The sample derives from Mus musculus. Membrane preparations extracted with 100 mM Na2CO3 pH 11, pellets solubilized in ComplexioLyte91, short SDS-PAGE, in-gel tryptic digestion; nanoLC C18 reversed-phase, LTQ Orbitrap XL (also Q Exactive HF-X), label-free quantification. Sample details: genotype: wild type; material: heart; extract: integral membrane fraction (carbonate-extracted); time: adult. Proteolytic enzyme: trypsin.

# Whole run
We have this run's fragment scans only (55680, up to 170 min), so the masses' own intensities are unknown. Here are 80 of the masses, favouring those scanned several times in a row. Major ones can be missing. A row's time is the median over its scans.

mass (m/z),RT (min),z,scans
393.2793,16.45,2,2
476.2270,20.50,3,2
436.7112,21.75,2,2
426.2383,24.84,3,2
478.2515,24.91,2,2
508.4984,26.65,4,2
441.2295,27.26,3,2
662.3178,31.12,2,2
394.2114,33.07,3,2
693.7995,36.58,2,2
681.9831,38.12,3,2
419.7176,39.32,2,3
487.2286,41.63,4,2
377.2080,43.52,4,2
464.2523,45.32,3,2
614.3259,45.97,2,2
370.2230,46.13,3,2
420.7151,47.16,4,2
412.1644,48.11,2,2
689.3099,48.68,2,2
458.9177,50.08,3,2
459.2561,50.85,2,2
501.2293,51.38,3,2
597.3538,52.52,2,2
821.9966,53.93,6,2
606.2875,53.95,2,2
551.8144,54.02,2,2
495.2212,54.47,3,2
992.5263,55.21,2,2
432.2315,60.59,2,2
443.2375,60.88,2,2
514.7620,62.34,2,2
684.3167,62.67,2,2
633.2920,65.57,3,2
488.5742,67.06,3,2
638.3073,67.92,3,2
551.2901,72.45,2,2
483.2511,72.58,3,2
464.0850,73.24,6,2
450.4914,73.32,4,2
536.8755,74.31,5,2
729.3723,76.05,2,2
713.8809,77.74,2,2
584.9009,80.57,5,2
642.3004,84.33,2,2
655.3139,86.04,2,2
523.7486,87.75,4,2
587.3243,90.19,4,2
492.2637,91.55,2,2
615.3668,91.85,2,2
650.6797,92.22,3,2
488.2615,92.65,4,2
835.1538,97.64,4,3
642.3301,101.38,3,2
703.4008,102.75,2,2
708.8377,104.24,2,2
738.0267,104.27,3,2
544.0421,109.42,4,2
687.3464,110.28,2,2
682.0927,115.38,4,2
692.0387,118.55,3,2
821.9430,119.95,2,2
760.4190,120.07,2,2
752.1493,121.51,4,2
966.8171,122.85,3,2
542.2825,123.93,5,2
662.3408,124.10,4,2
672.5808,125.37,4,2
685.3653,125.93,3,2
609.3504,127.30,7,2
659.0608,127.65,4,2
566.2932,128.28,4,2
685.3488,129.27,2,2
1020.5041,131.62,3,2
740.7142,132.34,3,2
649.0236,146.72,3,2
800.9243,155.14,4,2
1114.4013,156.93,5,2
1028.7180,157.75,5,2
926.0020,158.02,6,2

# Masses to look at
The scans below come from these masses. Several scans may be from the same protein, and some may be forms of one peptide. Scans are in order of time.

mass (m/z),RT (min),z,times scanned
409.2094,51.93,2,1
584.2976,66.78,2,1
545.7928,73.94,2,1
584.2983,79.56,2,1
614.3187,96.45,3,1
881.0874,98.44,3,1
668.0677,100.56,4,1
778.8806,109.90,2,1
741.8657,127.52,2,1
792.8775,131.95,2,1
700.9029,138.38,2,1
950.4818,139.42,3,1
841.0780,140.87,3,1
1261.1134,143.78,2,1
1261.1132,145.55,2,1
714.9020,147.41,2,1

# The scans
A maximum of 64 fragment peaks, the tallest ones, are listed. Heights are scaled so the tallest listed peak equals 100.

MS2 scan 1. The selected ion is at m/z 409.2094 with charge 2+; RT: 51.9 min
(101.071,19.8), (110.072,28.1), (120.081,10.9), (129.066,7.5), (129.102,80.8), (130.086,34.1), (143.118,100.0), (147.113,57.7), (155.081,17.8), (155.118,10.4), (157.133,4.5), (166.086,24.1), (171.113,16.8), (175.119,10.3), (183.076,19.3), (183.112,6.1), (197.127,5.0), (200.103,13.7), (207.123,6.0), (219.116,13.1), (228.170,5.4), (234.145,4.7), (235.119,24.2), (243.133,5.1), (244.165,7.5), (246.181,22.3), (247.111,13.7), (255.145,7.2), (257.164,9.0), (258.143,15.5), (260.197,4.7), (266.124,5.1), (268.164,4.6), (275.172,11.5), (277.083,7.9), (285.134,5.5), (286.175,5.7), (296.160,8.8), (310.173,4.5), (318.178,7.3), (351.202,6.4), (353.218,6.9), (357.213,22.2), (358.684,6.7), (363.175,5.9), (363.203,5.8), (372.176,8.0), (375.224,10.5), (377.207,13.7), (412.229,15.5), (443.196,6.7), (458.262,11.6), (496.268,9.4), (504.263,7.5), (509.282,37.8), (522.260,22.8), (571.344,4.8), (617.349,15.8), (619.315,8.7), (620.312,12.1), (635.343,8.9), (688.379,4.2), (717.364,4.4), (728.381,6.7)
Candidate sequences:
1. (pyro)-QALM(ox)EVK, 99%
Source protein: Hexokinase-1 (Hk1, P17710)
Peaks accounted for: [(101.071, "Q immonium"), (129.102, "y1-H2O"), (130.086, "y1-NH3"), (147.113, "y1"), (155.081, "a2"), (183.076, "b2"), (228.170, "y2-H2O"), (246.181, "y2"), (268.164, "a3"), (286.175, "y5-CH4SO²⁺"), (296.160, "b3"), (318.178, "y5²⁺"), (357.213, "y3-H2O"), (375.224, "y3"), (443.196, "b4"), (458.262, "y4-CH4SO"), (522.260, "y4"), (571.344, "y5-CH4SO"), (635.343, "y5")]

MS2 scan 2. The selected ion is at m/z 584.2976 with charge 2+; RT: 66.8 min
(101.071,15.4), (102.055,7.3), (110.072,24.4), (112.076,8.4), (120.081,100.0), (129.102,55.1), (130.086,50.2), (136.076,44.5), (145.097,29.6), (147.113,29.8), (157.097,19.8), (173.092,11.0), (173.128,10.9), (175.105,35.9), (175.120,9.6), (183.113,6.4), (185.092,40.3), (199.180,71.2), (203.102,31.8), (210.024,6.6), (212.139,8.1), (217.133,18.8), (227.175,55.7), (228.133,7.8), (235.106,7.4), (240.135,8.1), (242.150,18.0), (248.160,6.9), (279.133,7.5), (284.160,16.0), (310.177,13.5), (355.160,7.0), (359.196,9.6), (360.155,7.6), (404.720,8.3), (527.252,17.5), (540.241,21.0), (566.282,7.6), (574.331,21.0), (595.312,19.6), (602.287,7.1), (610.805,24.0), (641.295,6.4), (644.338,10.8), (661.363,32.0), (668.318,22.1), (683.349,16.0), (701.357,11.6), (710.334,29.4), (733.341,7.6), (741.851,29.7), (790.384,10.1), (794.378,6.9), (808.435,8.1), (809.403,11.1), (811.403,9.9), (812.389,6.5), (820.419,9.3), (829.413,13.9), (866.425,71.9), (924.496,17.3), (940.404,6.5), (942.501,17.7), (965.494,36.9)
Candidate sequences:
1. TTVGVDGS(fo)LYK, 85%
2. none of these, 15%
Source protein: Hexokinase-1 (Hk1, P17710)
Peaks accounted for: [(129.102, "y1-H2O"), (130.086, "y1-NH3"), (136.076, "Y immonium"), (147.113, "y1"), (175.105, "a2"), (185.092, "b2-H2O"), (203.102, "b2"), (284.160, "b3-H2O"), (310.177, "y2"), (359.196, "b4"), (595.312, "y5"), (710.334, "y6"), (809.403, "y7"), (866.425, "y8"), (965.494, "y9")]

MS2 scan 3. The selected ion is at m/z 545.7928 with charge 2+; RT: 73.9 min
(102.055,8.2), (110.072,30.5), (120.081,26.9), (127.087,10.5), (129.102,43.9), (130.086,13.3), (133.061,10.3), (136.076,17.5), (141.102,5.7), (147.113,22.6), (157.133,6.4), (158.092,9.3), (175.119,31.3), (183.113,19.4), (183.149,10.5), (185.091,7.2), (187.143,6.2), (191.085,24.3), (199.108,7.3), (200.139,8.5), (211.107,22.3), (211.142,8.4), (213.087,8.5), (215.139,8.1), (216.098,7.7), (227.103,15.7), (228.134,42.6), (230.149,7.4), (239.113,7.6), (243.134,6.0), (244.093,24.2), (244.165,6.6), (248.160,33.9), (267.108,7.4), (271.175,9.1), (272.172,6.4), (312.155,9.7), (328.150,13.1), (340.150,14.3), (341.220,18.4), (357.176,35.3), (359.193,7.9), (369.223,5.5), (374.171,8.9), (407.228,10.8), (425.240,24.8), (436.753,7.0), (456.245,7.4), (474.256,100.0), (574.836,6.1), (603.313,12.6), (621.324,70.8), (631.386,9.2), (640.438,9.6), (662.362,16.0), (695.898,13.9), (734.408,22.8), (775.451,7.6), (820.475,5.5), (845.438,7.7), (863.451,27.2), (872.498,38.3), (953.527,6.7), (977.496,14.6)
Candidate sequences:
1. LNEIFPETK, 99%
Source protein: ATP synthase peripheral stalk subunit d, mitochondrial (Atp5pd, Q9DCX2)
Peaks accounted for: [(102.055, "E immonium"), (120.081, "F immonium"), (129.102, "y1-H2O"), (130.086, "y1-NH3"), (147.113, "y1"), (199.108, "internal PE-CO"), (200.139, "a2"), (211.107, "b2-NH3"), (215.139, "internal EI-CO"), (216.098, "internal NE-CO"), (227.103, "internal PE"), (228.134, "b2"), (230.149, "y2-H2O"), (243.134, "internal EI"), (244.093, "internal NE"), (248.160, "y2"), (328.150, "internal PET"), (340.150, "b3-NH3"), (357.176, "b3"), (359.193, "y3-H2O"), (374.171, "internal FPE"), (456.245, "y4-H2O"), (474.256, "y4"), (603.313, "y5-H2O"), (621.324, "y5"), (734.408, "y6"), (845.438, "y7-H2O"), (863.451, "y7"), (977.496, "y8")]

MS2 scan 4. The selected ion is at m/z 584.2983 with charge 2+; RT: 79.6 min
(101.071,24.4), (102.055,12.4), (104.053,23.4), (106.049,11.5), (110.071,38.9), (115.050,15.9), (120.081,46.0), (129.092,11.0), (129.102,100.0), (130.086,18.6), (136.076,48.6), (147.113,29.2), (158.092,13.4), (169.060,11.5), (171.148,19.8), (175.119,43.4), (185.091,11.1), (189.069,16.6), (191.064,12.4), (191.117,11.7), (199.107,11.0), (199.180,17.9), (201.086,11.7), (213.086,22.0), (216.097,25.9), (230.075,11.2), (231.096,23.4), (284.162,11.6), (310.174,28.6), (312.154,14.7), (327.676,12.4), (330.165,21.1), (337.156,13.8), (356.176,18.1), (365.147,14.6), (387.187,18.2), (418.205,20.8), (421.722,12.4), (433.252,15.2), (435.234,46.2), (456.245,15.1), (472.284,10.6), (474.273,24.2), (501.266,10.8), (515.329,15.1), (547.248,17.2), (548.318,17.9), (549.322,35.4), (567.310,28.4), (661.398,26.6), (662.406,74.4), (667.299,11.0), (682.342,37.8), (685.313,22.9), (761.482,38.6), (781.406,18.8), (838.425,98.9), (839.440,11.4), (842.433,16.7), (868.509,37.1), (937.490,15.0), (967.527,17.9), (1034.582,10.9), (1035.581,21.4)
Candidate sequences:
1. (fo)-TTVGVDGSLYK, 55%
2. TT(fo)VGVDGSLYK, 25%
3. T(fo)TVGVDGSLYK, 15%
Localization is not certain.
Source protein: Hexokinase-1 (Hk1, P17710)
Peaks accounted for (first sequence): [(102.055, "a1"), (129.102, "y1-H2O"), (130.086, "y1-NH3"), (136.076, "Y immonium"), (147.113, "y1"), (213.086, "b2-H2O"), (231.096, "b2"), (284.162, "y5²⁺"), (310.174, "y2"), (312.154, "b3-H2O"), (330.165, "b3"), (387.187, "b4"), (567.310, "y5"), (682.342, "y6"), (781.406, "y7"), (838.425, "y8"), (937.490, "y9")]

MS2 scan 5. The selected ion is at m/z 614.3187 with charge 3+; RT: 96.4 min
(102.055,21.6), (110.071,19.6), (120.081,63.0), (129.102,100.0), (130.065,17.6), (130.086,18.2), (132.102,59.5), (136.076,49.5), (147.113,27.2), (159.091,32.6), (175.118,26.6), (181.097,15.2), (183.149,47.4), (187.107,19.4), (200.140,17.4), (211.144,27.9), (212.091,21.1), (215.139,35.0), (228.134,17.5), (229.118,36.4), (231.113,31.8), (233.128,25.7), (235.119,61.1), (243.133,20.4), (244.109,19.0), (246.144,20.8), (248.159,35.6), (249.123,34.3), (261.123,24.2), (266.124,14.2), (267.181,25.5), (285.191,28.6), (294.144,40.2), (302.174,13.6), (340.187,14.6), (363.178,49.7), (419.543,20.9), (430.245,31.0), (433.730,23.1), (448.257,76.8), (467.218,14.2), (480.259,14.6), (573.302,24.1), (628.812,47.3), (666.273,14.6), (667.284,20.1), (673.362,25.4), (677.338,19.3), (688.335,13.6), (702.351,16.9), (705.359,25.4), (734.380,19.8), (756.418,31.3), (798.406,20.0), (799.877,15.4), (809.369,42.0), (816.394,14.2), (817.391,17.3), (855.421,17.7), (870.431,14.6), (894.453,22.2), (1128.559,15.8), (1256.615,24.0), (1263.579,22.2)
Candidate sequences:
1. KK(fo)YPYWPHQPIENL, 75%
2. (fo)-KKYPYWPHQPIENL, 15%
3. none of these, 10%
Localization is not certain.
Source protein: ATP synthase peripheral stalk subunit d, mitochondrial (Atp5pd, Q9DCX2)
Peaks accounted for (first sequence): [(102.055, "E immonium"), (110.071, "H immonium"), (132.102, "y1"), (136.076, "Y immonium"), (159.091, "W immonium"), (228.134, "y2-H2O"), (229.118, "y2-NH3"), (246.144, "y2"), (267.181, "b2-H2O"), (285.191, "b2"), (340.187, "internal PIE"), (363.178, "internal PHQ"), (430.245, "b3-H2O"), (448.257, "b3"), (628.812, "b9²⁺"), (677.338, "b10²⁺"), (688.335, "y11-H2O²⁺"), (702.351, "internal PHQPIE"), (798.406, "b12²⁺"), (809.369, "internal PYWPHQ"), (855.421, "b13²⁺"), (894.453, "b6"), (1128.559, "b8"), (1256.615, "b9")]

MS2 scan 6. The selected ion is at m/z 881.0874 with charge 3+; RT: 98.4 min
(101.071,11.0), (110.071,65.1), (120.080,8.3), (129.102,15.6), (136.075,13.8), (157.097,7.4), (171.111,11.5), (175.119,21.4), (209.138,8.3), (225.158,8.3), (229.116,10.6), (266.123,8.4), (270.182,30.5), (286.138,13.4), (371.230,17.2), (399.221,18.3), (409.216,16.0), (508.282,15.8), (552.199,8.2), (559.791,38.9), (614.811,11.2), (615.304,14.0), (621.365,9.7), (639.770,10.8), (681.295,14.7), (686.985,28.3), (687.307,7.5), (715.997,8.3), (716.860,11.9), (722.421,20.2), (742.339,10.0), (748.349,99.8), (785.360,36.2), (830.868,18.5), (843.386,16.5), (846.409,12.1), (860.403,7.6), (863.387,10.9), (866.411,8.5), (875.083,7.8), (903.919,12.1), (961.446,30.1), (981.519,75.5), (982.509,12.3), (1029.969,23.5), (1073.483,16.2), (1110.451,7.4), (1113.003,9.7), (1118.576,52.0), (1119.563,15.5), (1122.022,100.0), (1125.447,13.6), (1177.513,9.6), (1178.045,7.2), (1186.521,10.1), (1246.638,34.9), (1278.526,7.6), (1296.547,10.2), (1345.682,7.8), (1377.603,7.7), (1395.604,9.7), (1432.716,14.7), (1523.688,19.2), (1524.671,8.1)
Candidate sequences:
1. LGVEPSHDDC(cam)VSVQHVC(cam)TIVSFR, 99%
Source protein: Hexokinase-1 (Hk1, P17710)
Peaks accounted for: [(101.071, "Q immonium"), (110.071, "H immonium"), (120.080, "F immonium"), (129.102, "internal GV-CO"), (157.097, "internal GV"), (171.111, "b2"), (175.119, "y1"), (229.116, "internal VE"), (266.123, "internal QH"), (270.182, "b3"), (286.138, "internal GVE"), (399.221, "b4"), (409.216, "y3"), (508.282, "y4"), (552.199, "internal PSHDD"), (559.791, "y9²⁺"), (614.811, "y10-H2O²⁺"), (615.304, "y10-NH3²⁺"), (621.365, "y5"), (639.770, "b12-H2O²⁺"), (716.860, "y12²⁺"), (722.421, "y6"), (830.868, "b15²⁺"), (843.386, "y22³⁺"), (846.409, "y14²⁺"), (875.083, "parent-H2O³⁺"), (903.919, "y15²⁺"), (961.446, "y16²⁺"), (981.519, "y8"), (1029.969, "y17²⁺"), (1073.483, "y18²⁺"), (1110.451, "b10"), (1113.003, "y19-H2O²⁺"), (1118.576, "y9"), (1122.022, "y19²⁺"), (1177.513, "y20-H2O²⁺"), (1178.045, "y20-NH3²⁺"), (1186.521, "y20²⁺"), (1246.638, "y10"), (1278.526, "b12-H2O"), (1296.547, "b12"), (1345.682, "y11"), (1377.603, "b13-H2O"), (1395.604, "b13"), (1432.716, "y12"), (1523.688, "b14")]

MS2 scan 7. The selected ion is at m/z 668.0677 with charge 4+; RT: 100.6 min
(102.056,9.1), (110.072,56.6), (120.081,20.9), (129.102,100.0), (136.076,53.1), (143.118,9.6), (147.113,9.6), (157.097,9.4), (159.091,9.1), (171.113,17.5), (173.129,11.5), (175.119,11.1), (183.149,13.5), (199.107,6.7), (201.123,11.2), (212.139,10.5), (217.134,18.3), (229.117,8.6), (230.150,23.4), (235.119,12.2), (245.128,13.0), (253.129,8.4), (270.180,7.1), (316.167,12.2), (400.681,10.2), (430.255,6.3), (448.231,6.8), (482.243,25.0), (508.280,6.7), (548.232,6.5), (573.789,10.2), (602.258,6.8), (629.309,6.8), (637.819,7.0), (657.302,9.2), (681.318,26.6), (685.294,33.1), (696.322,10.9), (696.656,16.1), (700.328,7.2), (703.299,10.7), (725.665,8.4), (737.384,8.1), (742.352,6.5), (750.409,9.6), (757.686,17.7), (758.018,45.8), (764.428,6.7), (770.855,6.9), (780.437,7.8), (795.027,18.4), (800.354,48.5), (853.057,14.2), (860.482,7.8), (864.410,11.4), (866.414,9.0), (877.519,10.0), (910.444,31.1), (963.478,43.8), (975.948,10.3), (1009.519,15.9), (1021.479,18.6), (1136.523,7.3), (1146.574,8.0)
Compared with scan 6, the neutral mass is about 28.00 Da heavier. Shared peaks include that scan's b2, b3, y1 and y4. Moved by the same mass, divided by the ion's charge: that scan's y6 to 750.409, y8 to 1009.519, y9 to 1146.574, y9²⁺ to 573.789.
Candidate sequences:
1. LGVEPSHDDC(cam)VSVQHVC(cam)T(fo)IVSFR, 60%
2. LGVEPSHDDC(cam)VSVQHVC(cam)TIVS(fo)FR, 25%
Localization is not certain.
Source protein: Hexokinase-1 (Hk1, P17710)
Peaks accounted for (first sequence): [(102.056, "E immonium"), (110.072, "H immonium"), (120.081, "F immonium"), (143.118, "a2"), (171.113, "b2"), (175.119, "y1"), (270.180, "b3"), (508.280, "y4"), (573.789, "y9²⁺"), (629.309, "y10-NH3²⁺"), (637.819, "y10²⁺"), (696.322, "y17³⁺"), (696.656, "y17³⁺ 13C"), (750.409, "y6"), (757.686, "y19³⁺"), (758.018, "y19³⁺ 13C"), (910.444, "y7"), (1009.519, "y8"), (1146.574, "y9")]

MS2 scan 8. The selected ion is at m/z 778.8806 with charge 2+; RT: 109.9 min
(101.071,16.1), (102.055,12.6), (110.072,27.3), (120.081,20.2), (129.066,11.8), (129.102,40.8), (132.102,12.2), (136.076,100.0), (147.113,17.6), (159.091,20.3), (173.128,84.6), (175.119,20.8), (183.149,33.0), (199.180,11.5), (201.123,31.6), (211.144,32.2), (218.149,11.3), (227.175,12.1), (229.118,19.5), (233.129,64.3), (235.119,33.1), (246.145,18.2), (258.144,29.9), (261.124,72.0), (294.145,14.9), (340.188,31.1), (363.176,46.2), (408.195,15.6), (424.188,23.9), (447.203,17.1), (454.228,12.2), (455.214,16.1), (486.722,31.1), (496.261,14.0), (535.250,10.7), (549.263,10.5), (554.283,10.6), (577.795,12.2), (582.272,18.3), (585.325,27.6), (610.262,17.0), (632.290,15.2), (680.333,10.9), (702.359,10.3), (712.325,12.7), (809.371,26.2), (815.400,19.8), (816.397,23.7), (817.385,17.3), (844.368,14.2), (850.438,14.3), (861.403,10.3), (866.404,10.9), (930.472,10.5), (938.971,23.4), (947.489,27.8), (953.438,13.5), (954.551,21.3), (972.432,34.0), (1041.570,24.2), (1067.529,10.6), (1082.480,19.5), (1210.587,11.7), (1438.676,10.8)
Candidate sequences:
1. YPYWPHQPIENL, 99%
Source protein: ATP synthase peripheral stalk subunit d, mitochondrial (Atp5pd, Q9DCX2)
Peaks accounted for: [(101.071, "Q immonium"), (102.055, "E immonium"), (110.072, "H immonium"), (132.102, "y1"), (136.076, "Y immonium"), (159.091, "W immonium"), (229.118, "y2-NH3"), (233.129, "a2"), (246.145, "y2"), (261.124, "b2"), (340.188, "internal PIE"), (363.176, "internal PHQ"), (424.188, "b3"), (447.203, "internal PYW"), (454.228, "internal PIEN"), (486.722, "b7²⁺"), (535.250, "b8²⁺"), (582.272, "a4"), (585.325, "y5"), (610.262, "b4"), (702.359, "internal PHQPIE"), (809.371, "internal PYWPHQ"), (844.368, "b6"), (850.438, "y7"), (930.472, "y8-NH3"), (947.489, "y8"), (972.432, "b7")]

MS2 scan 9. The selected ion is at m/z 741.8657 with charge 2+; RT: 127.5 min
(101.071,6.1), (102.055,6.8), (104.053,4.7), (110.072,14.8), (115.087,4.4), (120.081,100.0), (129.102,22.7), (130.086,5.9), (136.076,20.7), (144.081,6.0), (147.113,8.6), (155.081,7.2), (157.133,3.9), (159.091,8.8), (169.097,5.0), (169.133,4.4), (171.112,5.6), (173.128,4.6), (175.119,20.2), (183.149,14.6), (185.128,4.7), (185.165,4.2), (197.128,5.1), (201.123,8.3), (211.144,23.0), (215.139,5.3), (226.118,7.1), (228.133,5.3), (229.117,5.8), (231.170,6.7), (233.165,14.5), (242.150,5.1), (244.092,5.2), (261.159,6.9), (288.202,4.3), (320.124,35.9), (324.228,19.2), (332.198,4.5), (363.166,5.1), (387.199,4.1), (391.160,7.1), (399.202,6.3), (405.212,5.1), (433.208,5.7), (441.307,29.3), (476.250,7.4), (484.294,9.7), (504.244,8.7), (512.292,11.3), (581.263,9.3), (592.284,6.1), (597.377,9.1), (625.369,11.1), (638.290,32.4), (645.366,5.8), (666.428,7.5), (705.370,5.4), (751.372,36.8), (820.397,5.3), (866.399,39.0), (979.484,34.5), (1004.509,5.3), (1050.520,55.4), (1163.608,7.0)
Candidate sequences:
1. GDFIALDLGGSS(fo)FR, 45%
2. GDFIALDLGGS(fo)SFR, 45%
Localization is not certain.
Source protein: Hexokinase-1 (Hk1, P17710)
Peaks accounted for (first sequence): [(120.081, "F immonium"), (157.133, "internal IA-CO"), (171.112, "internal LG"), (175.119, "y1"), (185.128, "internal IA"), (201.123, "internal LD-CO"), (228.133, "internal LGG"), (229.117, "internal LD"), (233.165, "internal FI-CO"), (261.159, "internal FI"), (320.124, "b3"), (332.198, "internal FIA"), (405.212, "a4"), (433.208, "b4"), (476.250, "a5"), (504.244, "b5"), (581.263, "y5"), (638.290, "y6"), (751.372, "y7"), (866.399, "y8"), (979.484, "y9"), (1050.520, "y10"), (1163.608, "y11")]

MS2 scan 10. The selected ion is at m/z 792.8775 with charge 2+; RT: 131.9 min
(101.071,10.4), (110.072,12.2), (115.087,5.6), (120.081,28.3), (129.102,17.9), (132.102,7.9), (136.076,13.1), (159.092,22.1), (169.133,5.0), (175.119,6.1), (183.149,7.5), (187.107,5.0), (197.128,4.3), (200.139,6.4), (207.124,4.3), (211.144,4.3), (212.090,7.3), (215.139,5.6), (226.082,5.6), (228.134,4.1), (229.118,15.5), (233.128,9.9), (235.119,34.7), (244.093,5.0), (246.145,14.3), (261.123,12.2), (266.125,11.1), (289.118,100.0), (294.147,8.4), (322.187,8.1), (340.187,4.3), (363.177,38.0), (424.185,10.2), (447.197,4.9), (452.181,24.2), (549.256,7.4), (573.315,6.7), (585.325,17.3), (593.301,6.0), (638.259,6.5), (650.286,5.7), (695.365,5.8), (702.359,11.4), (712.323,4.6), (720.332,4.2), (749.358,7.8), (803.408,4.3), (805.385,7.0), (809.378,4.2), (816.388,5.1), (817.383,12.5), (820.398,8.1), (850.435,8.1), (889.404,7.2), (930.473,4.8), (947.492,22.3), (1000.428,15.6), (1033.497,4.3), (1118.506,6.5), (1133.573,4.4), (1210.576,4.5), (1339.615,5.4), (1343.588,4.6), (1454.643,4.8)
Compared with scan 8, this peptide measures about 27.99 Da heavier. Recurring here: that scan's y1, y2, y5, y7 and y8. Moved by the same mass: that scan's b2 to 289.118, b3 to 452.181, b4 to 638.259, b7 to 1000.428.
Candidate sequences:
1. (fo)-YPYWPHQPIENL, 80%
2. none of these, 20%
Source protein: ATP synthase peripheral stalk subunit d, mitochondrial (Atp5pd, Q9DCX2), if the peptide is right
Peaks accounted for: [(101.071, "Q immonium"), (110.072, "H immonium"), (132.102, "y1"), (136.076, "Y immonium"), (159.092, "W immonium"), (183.149, "internal PI-CO"), (207.124, "internal PH-CO"), (211.144, "internal PI"), (226.082, "internal EN-H2O"), (228.134, "y2-H2O"), (229.118, "y2-NH3"), (235.119, "internal PH"), (244.093, "internal EN"), (246.145, "y2"), (261.123, "a2"), (266.125, "internal HQ"), (289.118, "b2"), (340.187, "internal PIE"), (363.177, "internal PHQ"), (424.185, "a3"), (452.181, "b3"), (549.256, "internal WPHQ"), (573.315, "internal PHQPI"), (585.325, "y5"), (638.259, "b4"), (695.365, "y6-H2O"), (702.359, "internal PHQPIE"), (809.378, "internal PYWPHQ"), (850.435, "y7"), (930.473, "y8-NH3"), (947.492, "y8"), (1000.428, "b7"), (1133.573, "y9"), (1210.576, "b9"), (1339.615, "b10")]

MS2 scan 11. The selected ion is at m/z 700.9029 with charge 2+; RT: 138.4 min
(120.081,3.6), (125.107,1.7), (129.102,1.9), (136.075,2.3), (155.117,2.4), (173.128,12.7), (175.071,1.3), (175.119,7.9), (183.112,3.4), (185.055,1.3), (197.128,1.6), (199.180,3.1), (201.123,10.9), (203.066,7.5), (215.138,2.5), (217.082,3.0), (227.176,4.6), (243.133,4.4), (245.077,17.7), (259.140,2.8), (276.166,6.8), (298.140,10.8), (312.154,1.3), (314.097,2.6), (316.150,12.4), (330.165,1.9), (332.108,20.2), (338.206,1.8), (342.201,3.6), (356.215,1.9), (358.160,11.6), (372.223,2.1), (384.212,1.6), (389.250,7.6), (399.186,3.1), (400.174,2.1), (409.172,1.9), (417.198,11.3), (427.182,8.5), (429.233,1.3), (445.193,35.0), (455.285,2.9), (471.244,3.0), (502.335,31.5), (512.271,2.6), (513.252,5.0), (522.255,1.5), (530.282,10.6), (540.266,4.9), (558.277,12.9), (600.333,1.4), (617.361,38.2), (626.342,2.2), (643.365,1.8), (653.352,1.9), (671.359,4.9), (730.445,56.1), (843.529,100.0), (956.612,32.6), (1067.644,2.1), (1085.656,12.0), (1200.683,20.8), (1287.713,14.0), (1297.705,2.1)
Candidate sequences:
1. LSDEILIDILTR, 99%
Source protein: Hexokinase-1 (Hk1, P17710)
Peaks accounted for: [(173.128, "a2"), (175.071, "internal SD-CO"), (175.119, "y1"), (183.112, "b2-H2O"), (185.055, "internal SD-H2O"), (197.128, "internal LT-H2O"), (199.180, "internal IL-CO"), (201.123, "b2"), (203.066, "internal SD"), (215.138, "internal LT"), (217.082, "internal DE-CO"), (227.176, "internal IL"), (243.133, "internal EI"), (245.077, "internal DE"), (259.140, "y2-NH3"), (276.166, "y2"), (298.140, "b3-H2O"), (314.097, "internal SDE-H2O"), (316.150, "b3"), (332.108, "internal SDE"), (338.206, "internal EIL-H2O"), (342.201, "internal LID"), (356.215, "internal EIL"), (358.160, "internal DEI"), (372.223, "y3-NH3"), (389.250, "y3"), (417.198, "a4"), (427.182, "b4-H2O"), (445.193, "b4"), (455.285, "internal ILID"), (471.244, "internal DEIL"), (502.335, "y4"), (530.282, "a5"), (540.266, "b5-H2O"), (558.277, "b5"), (600.333, "y5-NH3"), (617.361, "y5"), (643.365, "a6"), (653.352, "b6-H2O"), (671.359, "b6"), (730.445, "y6"), (843.529, "y7"), (956.612, "y8"), (1067.644, "y9-H2O"), (1085.656, "y9"), (1200.683, "y10"), (1287.713, "y11")]

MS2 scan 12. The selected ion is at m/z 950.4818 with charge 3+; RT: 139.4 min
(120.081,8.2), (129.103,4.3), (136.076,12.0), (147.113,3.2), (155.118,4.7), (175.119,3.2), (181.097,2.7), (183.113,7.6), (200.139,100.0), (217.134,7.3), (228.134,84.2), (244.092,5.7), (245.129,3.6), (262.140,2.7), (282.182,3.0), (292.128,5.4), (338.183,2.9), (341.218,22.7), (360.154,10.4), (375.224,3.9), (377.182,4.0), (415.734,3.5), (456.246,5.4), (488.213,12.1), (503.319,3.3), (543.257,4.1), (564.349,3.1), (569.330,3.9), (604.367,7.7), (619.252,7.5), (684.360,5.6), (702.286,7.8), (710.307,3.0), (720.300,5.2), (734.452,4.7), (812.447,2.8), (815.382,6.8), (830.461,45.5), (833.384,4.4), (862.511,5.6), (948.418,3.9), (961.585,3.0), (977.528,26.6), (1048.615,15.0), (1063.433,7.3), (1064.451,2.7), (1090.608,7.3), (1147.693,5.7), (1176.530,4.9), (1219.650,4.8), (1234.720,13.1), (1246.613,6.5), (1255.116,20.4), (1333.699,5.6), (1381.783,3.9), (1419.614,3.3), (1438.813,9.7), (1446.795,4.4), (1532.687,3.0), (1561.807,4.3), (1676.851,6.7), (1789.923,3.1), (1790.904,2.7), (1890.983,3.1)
Candidate sequences:
1. NIIPFDQMTIDDLNEIFPETKLDK, 99%
Source protein: ATP synthase peripheral stalk subunit d, mitochondrial (Atp5pd, Q9DCX2)
Peaks accounted for: [(120.081, "F immonium"), (129.103, "y1-H2O"), (147.113, "y1"), (200.139, "a2"), (217.134, "internal PF-CO"), (228.134, "b2"), (244.092, "internal DQ"), (245.129, "internal PF"), (262.140, "y2"), (341.218, "b3"), (360.154, "internal PFD"), (375.224, "y3"), (415.734, "y7²⁺"), (456.246, "internal PETK"), (488.213, "internal PFDQ"), (503.319, "y4"), (569.330, "internal PETKL"), (604.367, "y5"), (619.252, "internal PFDQM"), (684.360, "internal PETKLD"), (720.300, "internal PFDQMT"), (812.447, "y7-H2O"), (830.461, "y7"), (977.528, "y8"), (1090.608, "y9"), (1219.650, "y10"), (1255.116, "y21²⁺"), (1333.699, "y11"), (1446.795, "y12"), (1561.807, "y13"), (1676.851, "y14"), (1789.923, "y15"), (1890.983, "y16")]

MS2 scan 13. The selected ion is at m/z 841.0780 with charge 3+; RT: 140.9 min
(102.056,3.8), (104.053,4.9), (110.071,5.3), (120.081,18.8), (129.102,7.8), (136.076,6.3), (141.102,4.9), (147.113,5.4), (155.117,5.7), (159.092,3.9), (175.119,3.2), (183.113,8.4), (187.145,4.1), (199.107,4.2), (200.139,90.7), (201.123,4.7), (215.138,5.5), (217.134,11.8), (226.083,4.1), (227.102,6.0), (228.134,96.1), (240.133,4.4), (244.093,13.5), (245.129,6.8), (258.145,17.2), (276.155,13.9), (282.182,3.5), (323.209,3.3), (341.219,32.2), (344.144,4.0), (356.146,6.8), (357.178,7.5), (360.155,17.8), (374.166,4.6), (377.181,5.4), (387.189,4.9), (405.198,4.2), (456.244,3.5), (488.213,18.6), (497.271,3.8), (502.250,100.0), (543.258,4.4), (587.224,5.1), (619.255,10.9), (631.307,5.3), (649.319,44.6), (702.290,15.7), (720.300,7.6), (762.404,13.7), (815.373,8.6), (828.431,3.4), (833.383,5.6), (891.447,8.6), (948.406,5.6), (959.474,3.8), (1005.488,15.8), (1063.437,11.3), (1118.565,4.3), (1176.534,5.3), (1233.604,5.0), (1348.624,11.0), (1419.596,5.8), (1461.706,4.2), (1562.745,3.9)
Compared with scan 12, the neutral mass is about 328.21 Da lighter. Recurring here: that scan's b2, b3 and y1. Shifted by that mass: that scan's y5 to 276.155 (y2 here), y7 to 502.250 (y4 here), y8 to 649.319 (y5 here), y9 to 762.404 (y6 here), y10 to 891.447 (y7 here).
Candidate sequences:
1. NIIPFDQMTIDDLNEIFPET(fo)K, 90%
Source protein: ATP synthase peripheral stalk subunit d, mitochondrial (Atp5pd, Q9DCX2)
Peaks accounted for: [(102.056, "E immonium"), (104.053, "M immonium"), (120.081, "F immonium"), (129.102, "y1-H2O"), (147.113, "y1"), (187.145, "internal TI-CO"), (199.107, "internal PE-CO"), (200.139, "a2"), (215.138, "internal TI"), (217.134, "internal PF-CO"), (227.102, "internal PE"), (228.134, "b2"), (244.093, "internal DQ"), (245.129, "internal PF"), (258.145, "y2-H2O"), (276.155, "y2"), (323.209, "b3-H2O"), (341.219, "b3"), (344.144, "internal IDD"), (356.146, "internal PET(fo)"), (357.178, "internal LNE"), (360.155, "internal PFD"), (387.189, "y3-H2O"), (405.198, "y3"), (488.213, "internal PFDQ"), (502.250, "y4"), (619.255, "internal PFDQM"), (631.307, "y5-H2O"), (649.319, "y5"), (720.300, "internal PFDQMT"), (762.404, "y6"), (828.431, "b7"), (891.447, "y7"), (959.474, "b8"), (1005.488, "y8"), (1118.565, "y9"), (1233.604, "y10"), (1348.624, "y11"), (1461.706, "y12"), (1562.745, "y13")]

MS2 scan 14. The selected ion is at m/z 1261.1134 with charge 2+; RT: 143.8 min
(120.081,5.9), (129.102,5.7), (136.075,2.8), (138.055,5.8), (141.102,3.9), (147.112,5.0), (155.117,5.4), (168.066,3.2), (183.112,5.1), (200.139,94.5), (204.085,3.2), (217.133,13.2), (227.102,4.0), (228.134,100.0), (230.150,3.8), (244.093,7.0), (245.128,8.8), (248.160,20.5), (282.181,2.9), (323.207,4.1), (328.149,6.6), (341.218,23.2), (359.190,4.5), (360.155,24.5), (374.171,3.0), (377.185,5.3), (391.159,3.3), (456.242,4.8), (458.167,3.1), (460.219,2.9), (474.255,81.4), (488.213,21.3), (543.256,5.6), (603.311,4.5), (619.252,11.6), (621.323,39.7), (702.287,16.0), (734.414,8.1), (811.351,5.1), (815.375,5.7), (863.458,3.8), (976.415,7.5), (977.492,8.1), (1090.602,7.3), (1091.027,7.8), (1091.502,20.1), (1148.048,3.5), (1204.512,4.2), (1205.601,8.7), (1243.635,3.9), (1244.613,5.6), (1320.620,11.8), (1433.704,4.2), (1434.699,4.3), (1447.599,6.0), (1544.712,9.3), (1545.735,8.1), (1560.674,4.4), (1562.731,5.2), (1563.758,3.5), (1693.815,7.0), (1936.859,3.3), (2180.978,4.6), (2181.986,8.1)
The same neutral mass as scan 13, in a different charge state, but 3 min later. A modification may sit on another residue here, which would move the fragments between the two sites. The peaks in common include that scan's b2, b3, y1 and y13.
Candidate sequences:
1. NIIPFDQMT(fo)IDDLNEIFPETK, 90%
Source protein: ATP synthase peripheral stalk subunit d, mitochondrial (Atp5pd, Q9DCX2)
Peaks accounted for: [(120.081, "F immonium"), (129.102, "y1-H2O"), (147.112, "y1"), (200.139, "a2"), (217.133, "internal PF-CO"), (227.102, "internal PE"), (228.134, "b2"), (230.150, "y2-H2O"), (244.093, "internal DQ"), (245.128, "internal PF"), (248.160, "y2"), (323.207, "b3-H2O"), (328.149, "internal PET"), (341.218, "b3"), (359.190, "y3-H2O"), (360.155, "internal PFD"), (374.171, "internal MT(fo)I"), (391.159, "internal FDQ"), (456.242, "y4-H2O"), (474.255, "y4"), (488.213, "internal PFDQ"), (603.311, "y10²⁺"), (619.252, "internal PFDQM"), (621.323, "y5"), (734.414, "y6"), (863.458, "y7"), (977.492, "y8"), (1091.027, "y18²⁺"), (1205.601, "y10"), (1320.620, "y11"), (1433.704, "y12"), (1434.699, "y12 13C"), (1544.712, "b13"), (1545.735, "y13-NH3"), (1562.731, "y13"), (1693.815, "y14"), (1936.859, "y16"), (2180.978, "y18"), (2181.986, "y18 13C")]

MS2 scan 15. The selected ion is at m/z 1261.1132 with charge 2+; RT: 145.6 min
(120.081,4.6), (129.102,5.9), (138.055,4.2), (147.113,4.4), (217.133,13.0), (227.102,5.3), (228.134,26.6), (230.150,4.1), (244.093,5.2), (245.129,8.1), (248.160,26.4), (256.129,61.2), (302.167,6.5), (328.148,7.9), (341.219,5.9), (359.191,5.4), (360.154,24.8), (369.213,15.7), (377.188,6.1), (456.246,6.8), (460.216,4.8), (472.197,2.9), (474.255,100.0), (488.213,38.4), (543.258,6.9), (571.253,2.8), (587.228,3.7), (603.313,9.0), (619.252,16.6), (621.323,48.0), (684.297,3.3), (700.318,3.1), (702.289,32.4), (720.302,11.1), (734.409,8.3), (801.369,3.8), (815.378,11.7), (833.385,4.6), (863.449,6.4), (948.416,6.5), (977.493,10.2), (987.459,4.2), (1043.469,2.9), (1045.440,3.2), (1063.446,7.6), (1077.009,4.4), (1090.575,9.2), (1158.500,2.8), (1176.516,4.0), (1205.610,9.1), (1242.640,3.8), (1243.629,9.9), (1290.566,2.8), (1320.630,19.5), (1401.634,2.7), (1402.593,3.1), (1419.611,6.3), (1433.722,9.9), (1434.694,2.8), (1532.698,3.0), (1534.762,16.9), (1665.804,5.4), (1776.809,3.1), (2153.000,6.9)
The same precursor as scan 14, but 2 min later. A modification may sit on another residue here, which would move the fragments between the two sites. Shared peaks include that scan's y4, y5, y6, y7, y8, y10, y11 and y12.
Candidate sequences:
1. (fo)-NIIPFDQMTIDDLNEIFPETK, 85%
2. none of these, 15%
Source protein: ATP synthase peripheral stalk subunit d, mitochondrial (Atp5pd, Q9DCX2)
Peaks accounted for: [(120.081, "F immonium"), (129.102, "y1-H2O"), (147.113, "y1"), (217.133, "internal PF-CO"), (227.102, "internal PE"), (228.134, "a2"), (230.150, "y2-H2O"), (244.093, "internal DQ"), (245.129, "internal PF"), (248.160, "y2"), (256.129, "b2"), (328.148, "internal PET"), (341.219, "a3"), (359.191, "y3-H2O"), (360.154, "internal PFD"), (369.213, "b3"), (456.246, "y4-H2O"), (474.255, "y4"), (488.213, "internal PFDQ"), (619.252, "internal PFDQM"), (621.323, "y5"), (720.302, "internal PFDQMT"), (734.409, "y6"), (863.449, "y7"), (977.493, "y8"), (987.459, "b8"), (1077.009, "y18²⁺"), (1090.575, "y9"), (1205.610, "y10"), (1320.630, "y11"), (1433.722, "y12"), (1534.762, "y13"), (1665.804, "y14"), (2153.000, "y18")]

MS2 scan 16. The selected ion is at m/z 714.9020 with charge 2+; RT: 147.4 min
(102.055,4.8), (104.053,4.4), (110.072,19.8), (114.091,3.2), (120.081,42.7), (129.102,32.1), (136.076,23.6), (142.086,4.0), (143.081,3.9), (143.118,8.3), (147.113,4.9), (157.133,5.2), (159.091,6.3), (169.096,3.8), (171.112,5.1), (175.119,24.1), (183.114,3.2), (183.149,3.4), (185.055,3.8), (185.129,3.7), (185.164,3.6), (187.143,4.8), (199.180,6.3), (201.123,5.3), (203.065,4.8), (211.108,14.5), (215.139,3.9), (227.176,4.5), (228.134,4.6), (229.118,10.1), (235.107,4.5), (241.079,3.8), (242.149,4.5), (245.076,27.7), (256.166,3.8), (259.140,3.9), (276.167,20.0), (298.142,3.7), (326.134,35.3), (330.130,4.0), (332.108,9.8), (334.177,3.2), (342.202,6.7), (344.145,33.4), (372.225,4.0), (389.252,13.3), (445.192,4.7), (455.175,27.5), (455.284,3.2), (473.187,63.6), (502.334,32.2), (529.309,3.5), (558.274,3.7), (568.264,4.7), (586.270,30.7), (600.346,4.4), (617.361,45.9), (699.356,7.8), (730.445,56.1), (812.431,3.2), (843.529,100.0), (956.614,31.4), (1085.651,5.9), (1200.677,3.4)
Against scan 11, the neutral mass is about 28.00 Da heavier. Recurring here: scan 11's y3, y4, y5, y6, y7, y8, y9 and y10. Shifted by that mass: scan 11's b2 to 229.118, b3 to 344.145, b4 to 473.187, b5 to 586.270, b6 to 699.356.
Candidate sequences:
1. (fo)-LSDEILIDILTR, 80%
2. LS(fo)DEILIDILTR, 10%
Localization is not certain.
Source protein: Hexokinase-1 (Hk1, P17710)
Peaks accounted for (first sequence): [(102.055, "E immonium"), (114.091, "a1"), (142.086, "b1"), (175.119, "y1"), (185.055, "internal SD-H2O"), (187.143, "internal LT-CO"), (199.180, "internal IL-CO"), (201.123, "a2"), (203.065, "internal SD"), (211.108, "b2-H2O"), (215.139, "internal LT"), (227.176, "internal IL"), (229.118, "b2"), (245.076, "internal DE"), (259.140, "y2-NH3"), (276.167, "y2"), (326.134, "b3-H2O"), (332.108, "internal SDE"), (342.202, "internal LID"), (344.145, "b3"), (372.225, "y3-NH3"), (389.252, "y3"), (445.192, "a4"), (455.175, "b4-H2O"), (455.284, "internal ILID"), (473.187, "b4"), (502.334, "y4"), (558.274, "a5"), (568.264, "b5-H2O"), (586.270, "b5"), (617.361, "y5"), (699.356, "b6"), (730.445, "y6"), (812.431, "b7"), (843.529, "y7"), (956.614, "y8"), (1085.651, "y9"), (1200.677, "y10")]

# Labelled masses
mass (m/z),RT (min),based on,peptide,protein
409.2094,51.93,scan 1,(pyro)-QALM(ox)EVK,Hk1
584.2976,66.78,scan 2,TTVGVDGS(fo)LYK,Hk1
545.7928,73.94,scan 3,LNEIFPETK,Atp5pd
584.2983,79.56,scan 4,(fo)-TTVGVDGSLYK (site uncertain),Hk1
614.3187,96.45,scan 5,KK(fo)YPYWPHQPIENL (site uncertain),Atp5pd
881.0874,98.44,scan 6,LGVEPSHDDC(cam)VSVQHVC(cam)TIVSFR,Hk1
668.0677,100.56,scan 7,LGVEPSHDDC(cam)VSVQHVC(cam)T(fo)IVSFR (site uncertain),Hk1
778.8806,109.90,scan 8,YPYWPHQPIENL,Atp5pd
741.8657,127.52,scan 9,GDFIALDLGGSS(fo)FR (site uncertain),Hk1
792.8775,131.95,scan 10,(fo)-YPYWPHQPIENL (uncertain),"Atp5pd, if the peptide is right"
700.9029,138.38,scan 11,LSDEILIDILTR,Hk1
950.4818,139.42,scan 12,NIIPFDQMTIDDLNEIFPETKLDK,Atp5pd
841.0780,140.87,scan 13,NIIPFDQMTIDDLNEIFPET(fo)K,Atp5pd
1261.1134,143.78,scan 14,NIIPFDQMT(fo)IDDLNEIFPETK,Atp5pd
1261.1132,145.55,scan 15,(fo)-NIIPFDQMTIDDLNEIFPETK,Atp5pd
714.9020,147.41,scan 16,(fo)-LSDEILIDILTR (site uncertain),Hk1

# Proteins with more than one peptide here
- Scans 1, 2, 4, 6, 7, 9, 11 and 16: 5 peptides of Hexokinase-1 (Hk1, P17710). These scans cover residues 87-98, 134-147, 415-437, 464-474 and 538-544 of its 974 residues.
- Scans 3, 5, 8, 12, 13, 14 and 15: 5 peptides of ATP synthase peripheral stalk subunit d, mitochondrial (Atp5pd, Q9DCX2). These scans cover residues 124-161 of its 161 residues. Scan 10 may belong here too.